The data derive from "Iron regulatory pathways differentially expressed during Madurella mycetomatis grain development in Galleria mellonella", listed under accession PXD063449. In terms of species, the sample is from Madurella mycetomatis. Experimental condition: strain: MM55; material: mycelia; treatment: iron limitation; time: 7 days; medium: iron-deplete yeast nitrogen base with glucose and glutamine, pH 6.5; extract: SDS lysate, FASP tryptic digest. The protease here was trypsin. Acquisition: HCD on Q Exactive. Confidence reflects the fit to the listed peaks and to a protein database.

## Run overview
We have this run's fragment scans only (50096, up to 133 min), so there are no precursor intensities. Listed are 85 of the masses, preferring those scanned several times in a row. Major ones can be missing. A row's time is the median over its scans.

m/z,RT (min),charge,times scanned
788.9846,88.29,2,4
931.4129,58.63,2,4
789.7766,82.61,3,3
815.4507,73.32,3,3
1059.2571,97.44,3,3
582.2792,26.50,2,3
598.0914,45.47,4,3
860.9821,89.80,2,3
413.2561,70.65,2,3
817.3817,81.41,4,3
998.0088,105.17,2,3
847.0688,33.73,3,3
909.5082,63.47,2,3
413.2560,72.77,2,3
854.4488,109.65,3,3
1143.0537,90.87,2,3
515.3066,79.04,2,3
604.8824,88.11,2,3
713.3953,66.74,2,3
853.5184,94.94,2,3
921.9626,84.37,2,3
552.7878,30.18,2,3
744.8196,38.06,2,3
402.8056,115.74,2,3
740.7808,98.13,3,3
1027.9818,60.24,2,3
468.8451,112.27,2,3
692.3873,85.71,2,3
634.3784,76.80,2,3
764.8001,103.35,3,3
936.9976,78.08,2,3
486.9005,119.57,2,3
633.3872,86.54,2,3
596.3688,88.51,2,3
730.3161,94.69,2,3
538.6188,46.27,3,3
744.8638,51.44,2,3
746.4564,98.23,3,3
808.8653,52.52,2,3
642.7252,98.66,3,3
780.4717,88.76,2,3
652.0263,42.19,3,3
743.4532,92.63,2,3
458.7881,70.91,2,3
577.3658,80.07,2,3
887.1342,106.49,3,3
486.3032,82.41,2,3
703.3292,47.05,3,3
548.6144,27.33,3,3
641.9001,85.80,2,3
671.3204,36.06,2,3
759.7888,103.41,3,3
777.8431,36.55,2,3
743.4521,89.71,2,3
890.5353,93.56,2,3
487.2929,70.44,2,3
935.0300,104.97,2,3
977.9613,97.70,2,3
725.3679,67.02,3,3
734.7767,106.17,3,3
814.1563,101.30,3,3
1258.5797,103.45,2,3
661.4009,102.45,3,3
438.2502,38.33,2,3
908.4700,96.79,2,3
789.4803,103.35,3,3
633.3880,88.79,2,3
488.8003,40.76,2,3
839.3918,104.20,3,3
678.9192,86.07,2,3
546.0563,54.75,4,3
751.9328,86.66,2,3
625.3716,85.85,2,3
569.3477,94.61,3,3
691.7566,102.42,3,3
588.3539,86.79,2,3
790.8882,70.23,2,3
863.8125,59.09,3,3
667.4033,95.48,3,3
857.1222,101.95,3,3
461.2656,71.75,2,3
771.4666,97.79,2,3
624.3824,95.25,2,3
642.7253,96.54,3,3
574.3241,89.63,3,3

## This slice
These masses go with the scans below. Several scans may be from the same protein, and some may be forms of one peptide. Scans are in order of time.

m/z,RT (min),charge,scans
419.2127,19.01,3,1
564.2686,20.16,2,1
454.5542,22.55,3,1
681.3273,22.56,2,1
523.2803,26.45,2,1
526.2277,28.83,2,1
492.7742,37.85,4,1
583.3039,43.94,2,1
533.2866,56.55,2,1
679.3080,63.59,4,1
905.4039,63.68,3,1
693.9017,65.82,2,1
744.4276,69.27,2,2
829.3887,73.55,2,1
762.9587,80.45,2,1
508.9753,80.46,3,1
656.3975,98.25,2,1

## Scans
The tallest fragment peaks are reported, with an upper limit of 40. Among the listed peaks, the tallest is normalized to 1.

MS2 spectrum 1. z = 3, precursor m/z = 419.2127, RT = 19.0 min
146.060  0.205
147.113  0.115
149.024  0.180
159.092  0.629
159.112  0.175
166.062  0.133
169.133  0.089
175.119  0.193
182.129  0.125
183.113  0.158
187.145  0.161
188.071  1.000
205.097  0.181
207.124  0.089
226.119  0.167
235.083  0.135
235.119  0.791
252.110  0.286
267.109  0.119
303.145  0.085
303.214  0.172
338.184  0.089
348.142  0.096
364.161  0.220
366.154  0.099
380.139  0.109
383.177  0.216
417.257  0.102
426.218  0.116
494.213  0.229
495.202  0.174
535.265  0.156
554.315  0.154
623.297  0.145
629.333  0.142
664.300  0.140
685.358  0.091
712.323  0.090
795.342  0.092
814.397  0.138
Peaks accounted for: nothing assigned
Sequence: unknown

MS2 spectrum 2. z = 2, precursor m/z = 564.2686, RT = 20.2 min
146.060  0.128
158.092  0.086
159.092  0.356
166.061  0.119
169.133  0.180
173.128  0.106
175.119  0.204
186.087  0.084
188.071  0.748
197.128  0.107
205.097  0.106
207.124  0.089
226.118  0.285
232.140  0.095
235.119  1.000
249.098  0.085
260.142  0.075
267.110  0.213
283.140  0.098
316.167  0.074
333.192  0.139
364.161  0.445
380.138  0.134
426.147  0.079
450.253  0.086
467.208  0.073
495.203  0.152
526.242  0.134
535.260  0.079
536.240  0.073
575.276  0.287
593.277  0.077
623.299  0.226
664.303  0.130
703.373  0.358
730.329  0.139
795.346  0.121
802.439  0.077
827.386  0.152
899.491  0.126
Peaks accounted for:
159.092,immonium W
205.097,y1
283.140,b3-H2O
316.167,y2-NH3
333.192,y2
364.161,internal-PHE
495.203,internal-PHEM
526.242,internal-HEMK
535.260,b5
593.277,y4
623.299,internal-PHEMK
664.303,b6
730.329,y5
795.346,b7
827.386,y6
Sequence: GDKPHEMKW (confidence 99%)
Protein: 60S ribosomal protein L6 (MMYC01_200531, A0A175WGX5)

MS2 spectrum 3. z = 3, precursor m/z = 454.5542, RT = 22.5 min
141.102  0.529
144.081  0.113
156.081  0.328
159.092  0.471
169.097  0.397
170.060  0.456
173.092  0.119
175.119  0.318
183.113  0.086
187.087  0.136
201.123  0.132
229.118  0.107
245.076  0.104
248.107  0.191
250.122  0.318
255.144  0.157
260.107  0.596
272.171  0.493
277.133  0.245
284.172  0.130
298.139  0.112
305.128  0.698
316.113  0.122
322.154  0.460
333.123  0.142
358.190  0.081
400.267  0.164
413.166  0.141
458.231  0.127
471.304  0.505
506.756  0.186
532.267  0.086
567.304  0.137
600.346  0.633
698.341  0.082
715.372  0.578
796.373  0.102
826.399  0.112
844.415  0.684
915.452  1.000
Peaks accounted for:
141.102,internal-PA-CO
159.092,immonium W
169.097,internal-PA
175.119,y1
245.076,internal-ED
255.144,y2-NH3
272.171,y2
298.139,internal-PAE
316.113,internal-AED
322.154,a2
358.190,y6++
400.267,y3
413.166,internal-PAED
458.231,y8++
471.304,y4
506.756,y9++
600.346,y5
698.341,y6-NH3
715.372,y6
826.399,y7-H2O
844.415,y7
915.452,y8
Sequence: WYPAEDEAKPR (confidence 99%)
Protein: 60S ribosomal protein L6 (MMYC01_200531, A0A175WGX5)

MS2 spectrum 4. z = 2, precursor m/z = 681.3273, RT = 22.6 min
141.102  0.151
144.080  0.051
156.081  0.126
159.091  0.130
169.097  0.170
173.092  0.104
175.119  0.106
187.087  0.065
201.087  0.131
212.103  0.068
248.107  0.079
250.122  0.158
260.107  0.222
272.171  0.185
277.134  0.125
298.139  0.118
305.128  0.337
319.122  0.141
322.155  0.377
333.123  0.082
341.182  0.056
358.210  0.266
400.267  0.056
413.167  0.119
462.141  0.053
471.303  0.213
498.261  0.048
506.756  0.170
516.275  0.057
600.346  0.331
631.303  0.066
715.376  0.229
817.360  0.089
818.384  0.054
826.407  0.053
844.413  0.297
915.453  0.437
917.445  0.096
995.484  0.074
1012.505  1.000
The same neutral mass as scan 3, in a different charge state and at about the same time. Shared peaks include that scan's y2, y3, y4, y5, y6, y7, y8 and y9++.
Peaks accounted for:
141.102,internal-PA-CO
159.091,immonium W
169.097,internal-PA
173.092,internal-AE-CO
175.119,y1
201.087,internal-AE
272.171,y2
298.139,internal-PAE
322.155,a2
400.267,y3
413.167,internal-PAED
471.303,y4
506.756,y9++
600.346,y5
715.376,y6
826.407,y7-H2O
844.413,y7
915.453,y8
995.484,y9-NH3
1012.505,y9
Sequence: WYPAEDEAKPR (confidence 99%)
Protein: 60S ribosomal protein L6 (MMYC01_200531, A0A175WGX5)

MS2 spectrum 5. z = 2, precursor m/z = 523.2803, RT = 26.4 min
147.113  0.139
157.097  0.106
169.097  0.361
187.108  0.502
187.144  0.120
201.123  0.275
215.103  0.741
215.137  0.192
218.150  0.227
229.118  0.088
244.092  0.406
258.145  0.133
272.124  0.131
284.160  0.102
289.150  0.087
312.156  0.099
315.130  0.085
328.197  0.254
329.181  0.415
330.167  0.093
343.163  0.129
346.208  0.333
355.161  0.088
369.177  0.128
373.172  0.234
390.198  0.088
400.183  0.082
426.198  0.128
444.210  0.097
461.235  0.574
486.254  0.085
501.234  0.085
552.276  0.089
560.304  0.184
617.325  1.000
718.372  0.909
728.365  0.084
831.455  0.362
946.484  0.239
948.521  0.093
Peaks accounted for:
147.113,y1
157.097,internal-GV
187.108,a2
187.144,internal-LT-CO
201.123,y2-NH3
215.103,b2
215.137,internal-LT
218.150,y2
229.118,internal-DL
244.092,internal-DQ
258.145,internal-TGV
272.124,internal-GVD
312.156,internal-DLT-H2O
315.130,internal-DQA
328.197,y3-H2O
329.181,y3-NH3
330.167,internal-DLT
343.163,internal-VDQ
346.208,y3
373.172,internal-TGVD
400.183,internal-GVDQ
444.210,y4-NH3
461.235,y4
486.254,b5
560.304,y5
617.325,y6
718.372,y7
831.455,y8
946.484,y9
Sequence: VDLTGVDQAK (confidence 99%)
Protein: 60S ribosomal protein L6 (MMYC01_200531, A0A175WGX5)

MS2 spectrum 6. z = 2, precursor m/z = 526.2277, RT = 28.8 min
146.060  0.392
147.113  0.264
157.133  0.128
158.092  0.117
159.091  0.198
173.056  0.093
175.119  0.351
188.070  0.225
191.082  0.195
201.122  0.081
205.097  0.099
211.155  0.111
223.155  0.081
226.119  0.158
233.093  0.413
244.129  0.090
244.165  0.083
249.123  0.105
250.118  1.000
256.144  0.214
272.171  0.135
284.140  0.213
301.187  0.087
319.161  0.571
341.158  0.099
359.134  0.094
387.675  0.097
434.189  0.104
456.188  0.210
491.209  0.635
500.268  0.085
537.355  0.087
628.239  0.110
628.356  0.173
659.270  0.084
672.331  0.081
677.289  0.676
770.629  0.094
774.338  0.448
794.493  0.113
Peaks accounted for:
147.113,y1
159.091,immonium W
173.056,internal-GD
244.129,y2-H2O
250.118,a2
256.144,internal-PW-CO
284.140,internal-PW
319.161,y3
341.158,internal-PWG
359.134,internal-WGD
387.675,y7++
434.189,y4
456.188,internal-PWGD
491.209,y5
628.239,internal-PWGDGD
677.289,y6
774.338,y7
Sequence: NYPWGDGDK (confidence 99%)
Protein: Cytochrome c oxidase subunit 13, mitochondrial (MMYC01_200829, A0A175WGA4)

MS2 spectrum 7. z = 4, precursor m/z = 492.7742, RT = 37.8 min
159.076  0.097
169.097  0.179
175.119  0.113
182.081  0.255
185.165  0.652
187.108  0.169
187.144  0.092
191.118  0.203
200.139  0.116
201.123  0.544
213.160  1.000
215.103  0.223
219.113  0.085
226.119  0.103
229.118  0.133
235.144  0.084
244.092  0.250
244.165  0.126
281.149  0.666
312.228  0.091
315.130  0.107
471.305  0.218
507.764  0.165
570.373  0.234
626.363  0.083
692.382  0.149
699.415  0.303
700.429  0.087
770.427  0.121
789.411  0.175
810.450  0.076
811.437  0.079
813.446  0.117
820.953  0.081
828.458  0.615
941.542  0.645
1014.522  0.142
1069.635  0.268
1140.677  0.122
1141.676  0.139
Compared with scan 5, this peptide measures about 922.52 Da heavier. The peaks in common include that scan's b2. Shifted by that mass: scan 5's y1 to 1069.635 (y9 here), y2 to 1140.677 (y10 here).
Peaks accounted for:
187.108,a2
215.103,b2
244.165,y2
315.130,internal-DQA
471.305,y4
570.373,y5
626.363,y11-NH3++
692.382,y12++
699.415,y6
770.427,y14++
810.450,y7-H2O
811.437,y7-NH3
820.953,y15++
828.458,y7
941.542,y8
1069.635,y9
1140.677,y10
1141.676,y10 iso1
Sequence: VDLTGVDQAKIEEVARPK (confidence 99%)
Protein: 60S ribosomal protein L6 (MMYC01_200531, A0A175WGX5)

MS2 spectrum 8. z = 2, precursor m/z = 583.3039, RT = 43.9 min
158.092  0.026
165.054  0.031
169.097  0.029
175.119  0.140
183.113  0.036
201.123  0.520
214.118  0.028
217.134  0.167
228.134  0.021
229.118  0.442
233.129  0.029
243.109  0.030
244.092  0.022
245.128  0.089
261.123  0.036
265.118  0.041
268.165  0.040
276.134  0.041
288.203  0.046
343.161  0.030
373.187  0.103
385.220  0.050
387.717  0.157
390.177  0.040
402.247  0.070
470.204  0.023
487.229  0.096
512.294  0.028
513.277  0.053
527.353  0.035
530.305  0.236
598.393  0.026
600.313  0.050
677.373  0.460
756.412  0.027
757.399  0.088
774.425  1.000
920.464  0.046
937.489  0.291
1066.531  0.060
Peaks accounted for:
158.092,y1-NH3
175.119,y1
201.123,a2
217.134,internal-PF-CO
228.134,internal-NI
229.118,b2
233.129,internal-YP-CO
243.109,internal-QN
245.128,internal-PF
261.123,internal-YP
276.134,internal-FQ
288.203,y2
373.187,internal-PFQ
385.220,y3-NH3
387.717,y6++
390.177,internal-FQN
402.247,y3
487.229,internal-PFQN
512.294,y4-H2O
513.277,y4-NH3
530.305,y4
600.313,internal-PFQNI
677.373,y5
757.399,y6-NH3
774.425,y6
920.464,y7-NH3
937.489,y7
1066.531,y8
Sequence: VEYPFQNIR (confidence 99%)
Protein: Cytochrome c oxidase subunit 13, mitochondrial (MMYC01_200829, A0A175WGA4)

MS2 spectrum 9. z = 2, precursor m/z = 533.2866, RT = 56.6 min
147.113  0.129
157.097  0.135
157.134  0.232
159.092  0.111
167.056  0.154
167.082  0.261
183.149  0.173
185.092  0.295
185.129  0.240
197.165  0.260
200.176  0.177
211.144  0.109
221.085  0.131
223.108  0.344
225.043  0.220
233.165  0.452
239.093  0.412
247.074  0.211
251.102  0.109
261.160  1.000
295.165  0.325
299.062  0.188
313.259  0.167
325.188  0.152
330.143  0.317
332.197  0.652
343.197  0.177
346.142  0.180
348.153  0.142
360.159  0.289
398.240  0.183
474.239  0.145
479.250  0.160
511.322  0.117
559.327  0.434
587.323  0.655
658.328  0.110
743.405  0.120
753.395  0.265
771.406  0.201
Peaks accounted for:
200.176,a2
211.144,b2-NH3
295.165,y2
325.188,b3-H2O
330.143,internal-PSY-H2O
343.197,b3
346.142,internal-VDM
348.153,internal-PSY
360.159,internal-DML
474.239,b4
479.250,y4
559.327,a5
587.323,b5
753.395,b7-H2O
771.406,b7
Sequence: KVDMLPSYL (confidence 98%)
Protein: 60S ribosomal protein L6 (MMYC01_200531, A0A175WGX5)

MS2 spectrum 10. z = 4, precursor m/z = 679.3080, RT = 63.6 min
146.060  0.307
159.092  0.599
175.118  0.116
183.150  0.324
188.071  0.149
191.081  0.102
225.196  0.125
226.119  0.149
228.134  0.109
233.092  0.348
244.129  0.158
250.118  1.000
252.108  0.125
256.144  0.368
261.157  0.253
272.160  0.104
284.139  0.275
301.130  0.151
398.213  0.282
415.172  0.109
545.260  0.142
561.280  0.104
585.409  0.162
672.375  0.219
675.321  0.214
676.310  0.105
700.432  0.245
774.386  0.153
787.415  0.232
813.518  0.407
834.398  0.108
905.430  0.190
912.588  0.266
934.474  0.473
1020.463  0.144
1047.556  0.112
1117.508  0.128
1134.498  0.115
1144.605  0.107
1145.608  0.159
Peaks accounted for:
159.092,immonium W
244.129,y2-NH3
250.118,a2
261.157,y2
398.213,y3
415.172,internal-NYH
561.280,y4
675.321,y5
774.386,y6
905.430,y7
1020.463,y8
1134.498,b10
Sequence: NYPWGDGDKTLFWNDMVNYHNK (confidence 90%)
Protein: Cytochrome c oxidase subunit 13, mitochondrial (MMYC01_200829, A0A175WGA4)

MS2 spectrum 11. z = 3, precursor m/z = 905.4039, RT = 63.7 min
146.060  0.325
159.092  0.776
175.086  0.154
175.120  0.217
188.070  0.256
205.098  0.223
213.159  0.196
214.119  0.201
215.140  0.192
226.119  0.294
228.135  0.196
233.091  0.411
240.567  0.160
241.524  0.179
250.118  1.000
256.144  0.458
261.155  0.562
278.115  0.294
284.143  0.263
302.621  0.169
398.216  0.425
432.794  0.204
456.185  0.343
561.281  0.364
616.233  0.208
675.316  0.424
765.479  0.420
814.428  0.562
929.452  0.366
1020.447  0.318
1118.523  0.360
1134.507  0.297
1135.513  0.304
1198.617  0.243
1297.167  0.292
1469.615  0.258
The same neutral mass as scan 10, in a different charge state and at about the same time. Shared peaks include scan 10's b10, y2, y3, y4, y5 and y8.
Peaks accounted for:
159.092,immonium W
250.118,a2
261.155,y2
278.115,b2
398.216,y3
561.281,y4
675.316,y5
1020.447,y8
1134.507,b10
1135.513,b10 iso1
Sequence: NYPWGDGDKTLFWNDMVNYHNK (confidence 90%)
Protein: Cytochrome c oxidase subunit 13, mitochondrial (MMYC01_200829, A0A175WGA4)

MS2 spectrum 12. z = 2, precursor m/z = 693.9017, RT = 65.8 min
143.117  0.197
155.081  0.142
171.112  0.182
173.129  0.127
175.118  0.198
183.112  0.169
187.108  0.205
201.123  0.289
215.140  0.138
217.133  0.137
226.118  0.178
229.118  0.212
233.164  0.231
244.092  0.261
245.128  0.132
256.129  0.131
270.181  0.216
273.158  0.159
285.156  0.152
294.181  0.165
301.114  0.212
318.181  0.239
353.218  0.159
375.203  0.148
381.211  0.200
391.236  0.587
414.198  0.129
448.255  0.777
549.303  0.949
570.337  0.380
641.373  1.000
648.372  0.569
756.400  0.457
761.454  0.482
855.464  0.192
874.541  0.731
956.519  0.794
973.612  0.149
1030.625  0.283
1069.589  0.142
Peaks accounted for:
155.081,internal-GP
201.123,a2
217.133,internal-PF-CO
229.118,b2
244.092,internal-DQ
245.128,internal-PF
256.129,internal-TGP
270.181,internal-GVL
285.156,internal-QGV
294.181,y2
301.114,internal-DQG
391.236,y3
414.198,b4
448.255,y4
549.303,y5
648.372,y6
761.454,y7
874.541,y8
973.612,y9
1030.625,y10
Sequence: LDQGVLLVTGPFK (confidence 99%)
Protein: 60S ribosomal protein L6 (MMYC01_200531, A0A175WGX5)

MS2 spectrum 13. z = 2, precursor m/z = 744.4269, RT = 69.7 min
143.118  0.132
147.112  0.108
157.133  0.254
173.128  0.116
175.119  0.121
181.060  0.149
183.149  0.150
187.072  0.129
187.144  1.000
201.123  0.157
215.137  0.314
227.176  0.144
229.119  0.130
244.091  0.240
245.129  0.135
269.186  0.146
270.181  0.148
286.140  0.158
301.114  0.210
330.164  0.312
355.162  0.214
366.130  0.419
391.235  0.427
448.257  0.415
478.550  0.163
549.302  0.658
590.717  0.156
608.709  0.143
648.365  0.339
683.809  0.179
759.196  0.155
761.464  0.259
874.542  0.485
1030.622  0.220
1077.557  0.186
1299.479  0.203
Relative to scan 12, this peptide measures about 101.05 Da heavier. The peaks in common include scan 12's y3, y4, y5, y6, y7, y8 and y10. Shifted by that mass: that scan's b2 to 330.164 (b3 here).
Peaks accounted for:
147.112,y1
173.128,internal-VT-CO
187.144,a2
201.123,internal-VT
215.137,b2
227.176,internal-LL
229.119,internal-LD
244.091,internal-DQ
245.129,internal-PF
270.181,internal-GVL
301.114,internal-DQG
330.164,b3
391.235,y3
448.257,y4
549.302,y5
648.365,y6
761.464,y7
874.542,y8
1030.622,y10
Sequence: TLDQGVLLVTGPFK (confidence 99%)
Protein: 60S ribosomal protein L6 (MMYC01_200531, A0A175WGX5)

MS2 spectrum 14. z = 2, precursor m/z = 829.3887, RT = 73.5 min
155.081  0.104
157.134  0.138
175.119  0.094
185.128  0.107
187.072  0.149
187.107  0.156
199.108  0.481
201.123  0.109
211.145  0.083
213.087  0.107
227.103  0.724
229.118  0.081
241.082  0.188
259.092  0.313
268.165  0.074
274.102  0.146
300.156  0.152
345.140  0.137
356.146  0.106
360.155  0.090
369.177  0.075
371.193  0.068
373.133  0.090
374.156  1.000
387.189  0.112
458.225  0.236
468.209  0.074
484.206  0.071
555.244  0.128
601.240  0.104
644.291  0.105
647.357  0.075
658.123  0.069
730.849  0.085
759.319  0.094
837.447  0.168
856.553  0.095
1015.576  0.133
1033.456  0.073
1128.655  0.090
Peaks accounted for: nothing assigned
Sequence: no confident match

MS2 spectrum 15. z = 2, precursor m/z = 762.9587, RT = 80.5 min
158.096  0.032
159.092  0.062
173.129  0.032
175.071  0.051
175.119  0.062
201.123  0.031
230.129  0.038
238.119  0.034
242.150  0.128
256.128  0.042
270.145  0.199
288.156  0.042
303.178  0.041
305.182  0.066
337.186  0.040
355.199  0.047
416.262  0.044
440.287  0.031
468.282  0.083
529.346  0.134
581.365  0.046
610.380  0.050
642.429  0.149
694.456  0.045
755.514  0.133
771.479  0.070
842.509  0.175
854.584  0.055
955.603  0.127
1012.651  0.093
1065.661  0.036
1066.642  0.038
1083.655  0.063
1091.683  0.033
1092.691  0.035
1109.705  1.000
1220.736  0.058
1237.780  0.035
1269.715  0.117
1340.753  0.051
Peaks accounted for:
173.129,internal-SL-CO
175.071,b2
175.119,y1
201.123,internal-SL
238.119,internal-PGT-H2O
242.150,internal-LQ
256.128,internal-PGT
270.145,b3-H2O
288.156,b3
303.178,y3
355.199,internal-PGTV
416.262,y4
468.282,internal-PGTVL
529.346,y5
581.365,internal-PGTVLI
610.380,y12-H2O++
642.429,y6
755.514,y7
854.584,y8
1012.651,y10
1109.705,y11
1220.736,y12-NH3
Sequence: SSLQPGTVLILLAGR (confidence 99%)
Protein: 60S ribosomal protein L6 (MMYC01_200531, A0A175WGX5)

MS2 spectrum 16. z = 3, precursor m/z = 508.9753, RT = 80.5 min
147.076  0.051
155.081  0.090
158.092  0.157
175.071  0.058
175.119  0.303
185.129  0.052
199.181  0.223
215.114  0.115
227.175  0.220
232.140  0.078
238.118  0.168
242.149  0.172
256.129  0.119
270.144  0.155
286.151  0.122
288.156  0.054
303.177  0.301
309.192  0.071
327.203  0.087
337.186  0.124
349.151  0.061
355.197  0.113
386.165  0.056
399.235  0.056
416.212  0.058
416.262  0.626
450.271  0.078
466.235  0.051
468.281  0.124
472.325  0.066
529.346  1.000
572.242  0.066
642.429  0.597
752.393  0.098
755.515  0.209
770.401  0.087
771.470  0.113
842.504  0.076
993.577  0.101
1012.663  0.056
The same neutral mass as scan 15, in a different charge state and at about the same time. The peaks in common include scan 15's b3, y1, y3, y4, y5, y6, y7 and y10.
Peaks accounted for:
147.076,a2
155.081,internal-PG
158.092,y1-NH3
175.071,b2
175.119,y1
185.129,internal-LA
199.181,internal-LI-CO
215.114,y2-NH3
227.175,internal-LI
232.140,y2
238.118,internal-PGT-H2O
242.149,internal-LQ
256.129,internal-PGT
270.144,b3-H2O
286.151,y3-NH3
288.156,b3
303.177,y3
355.197,internal-PGTV
399.235,y4-NH3
416.212,b4
416.262,y4
468.281,internal-PGTVL
529.346,y5
642.429,y6
752.393,b8-H2O
755.515,y7
770.401,b8
1012.663,y10
Sequence: SSLQPGTVLILLAGR (confidence 99%)
Protein: 60S ribosomal protein L6 (MMYC01_200531, A0A175WGX5)

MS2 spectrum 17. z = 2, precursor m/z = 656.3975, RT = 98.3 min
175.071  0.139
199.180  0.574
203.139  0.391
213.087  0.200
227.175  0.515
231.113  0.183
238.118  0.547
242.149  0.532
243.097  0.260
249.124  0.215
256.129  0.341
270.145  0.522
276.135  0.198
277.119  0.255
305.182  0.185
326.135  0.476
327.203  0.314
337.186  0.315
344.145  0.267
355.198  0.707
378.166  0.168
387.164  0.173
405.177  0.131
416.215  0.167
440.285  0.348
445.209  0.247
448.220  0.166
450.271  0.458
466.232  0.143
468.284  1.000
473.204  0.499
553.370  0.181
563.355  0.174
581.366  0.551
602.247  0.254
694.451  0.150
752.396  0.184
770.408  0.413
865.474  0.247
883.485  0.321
Against scan 16, the neutral mass is about 213.12 Da lighter. Shared peaks include scan 16's b2, b4 and b8. Shifted by that mass: scan 16's y4 to 203.139 (y2 here).
Peaks accounted for:
175.071,b2
203.139,y2
270.145,b3-H2O
416.215,b4
752.396,b8-H2O
770.408,b8
865.474,b9-H2O
883.485,b9
Sequence: SSLQPGTVLILLA (confidence 85%)
Protein: 60S ribosomal protein L6 (MMYC01_200531, A0A175WGX5)

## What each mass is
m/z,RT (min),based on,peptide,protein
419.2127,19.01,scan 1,unknown,-
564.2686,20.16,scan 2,GDKPHEMKW,60S ribosomal protein L6 (A0A175WGX5)
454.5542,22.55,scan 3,WYPAEDEAKPR,60S ribosomal protein L6 (A0A175WGX5)
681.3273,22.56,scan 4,WYPAEDEAKPR,60S ribosomal protein L6 (A0A175WGX5)
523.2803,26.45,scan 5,VDLTGVDQAK,60S ribosomal protein L6 (A0A175WGX5)
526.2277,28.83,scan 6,NYPWGDGDK,"Cytochrome c oxidase subunit 13, mitochondrial (A0A175WGA4)"
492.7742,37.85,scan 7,VDLTGVDQAKIEEVARPK,60S ribosomal protein L6 (A0A175WGX5)
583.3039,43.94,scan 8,VEYPFQNIR,"Cytochrome c oxidase subunit 13, mitochondrial (A0A175WGA4)"
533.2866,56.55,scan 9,KVDMLPSYL,60S ribosomal protein L6 (A0A175WGX5)
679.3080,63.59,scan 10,NYPWGDGDKTLFWNDMVNYHNK,"Cytochrome c oxidase subunit 13, mitochondrial (A0A175WGA4)"
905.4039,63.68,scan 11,NYPWGDGDKTLFWNDMVNYHNK,"Cytochrome c oxidase subunit 13, mitochondrial (A0A175WGA4)"
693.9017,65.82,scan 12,LDQGVLLVTGPFK,60S ribosomal protein L6 (A0A175WGX5)
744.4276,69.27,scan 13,TLDQGVLLVTGPFK,60S ribosomal protein L6 (A0A175WGX5)
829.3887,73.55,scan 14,unknown,-
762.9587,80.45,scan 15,SSLQPGTVLILLAGR,60S ribosomal protein L6 (A0A175WGX5)
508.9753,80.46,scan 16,SSLQPGTVLILLAGR,60S ribosomal protein L6 (A0A175WGX5)
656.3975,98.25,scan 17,SSLQPGTVLILLA,60S ribosomal protein L6 (A0A175WGX5)

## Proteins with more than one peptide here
- Scans 2, 3, 4, 5, 7, 9, 12, 13, 15, 16 and 17: 9 peptides of 60S ribosomal protein L6 (MMYC01_200531, A0A175WGX5). These scans cover residues 27-37, 50-64, 75-88, 109-126, 175-183 and 192-200 of its 200 residues.
- Scans 6, 8, 10 and 11: 3 peptides of Cytochrome c oxidase subunit 13, mitochondrial (MMYC01_200829, A0A175WGA4). These scans cover residues 91-99 and 102-123 of its 127 residues.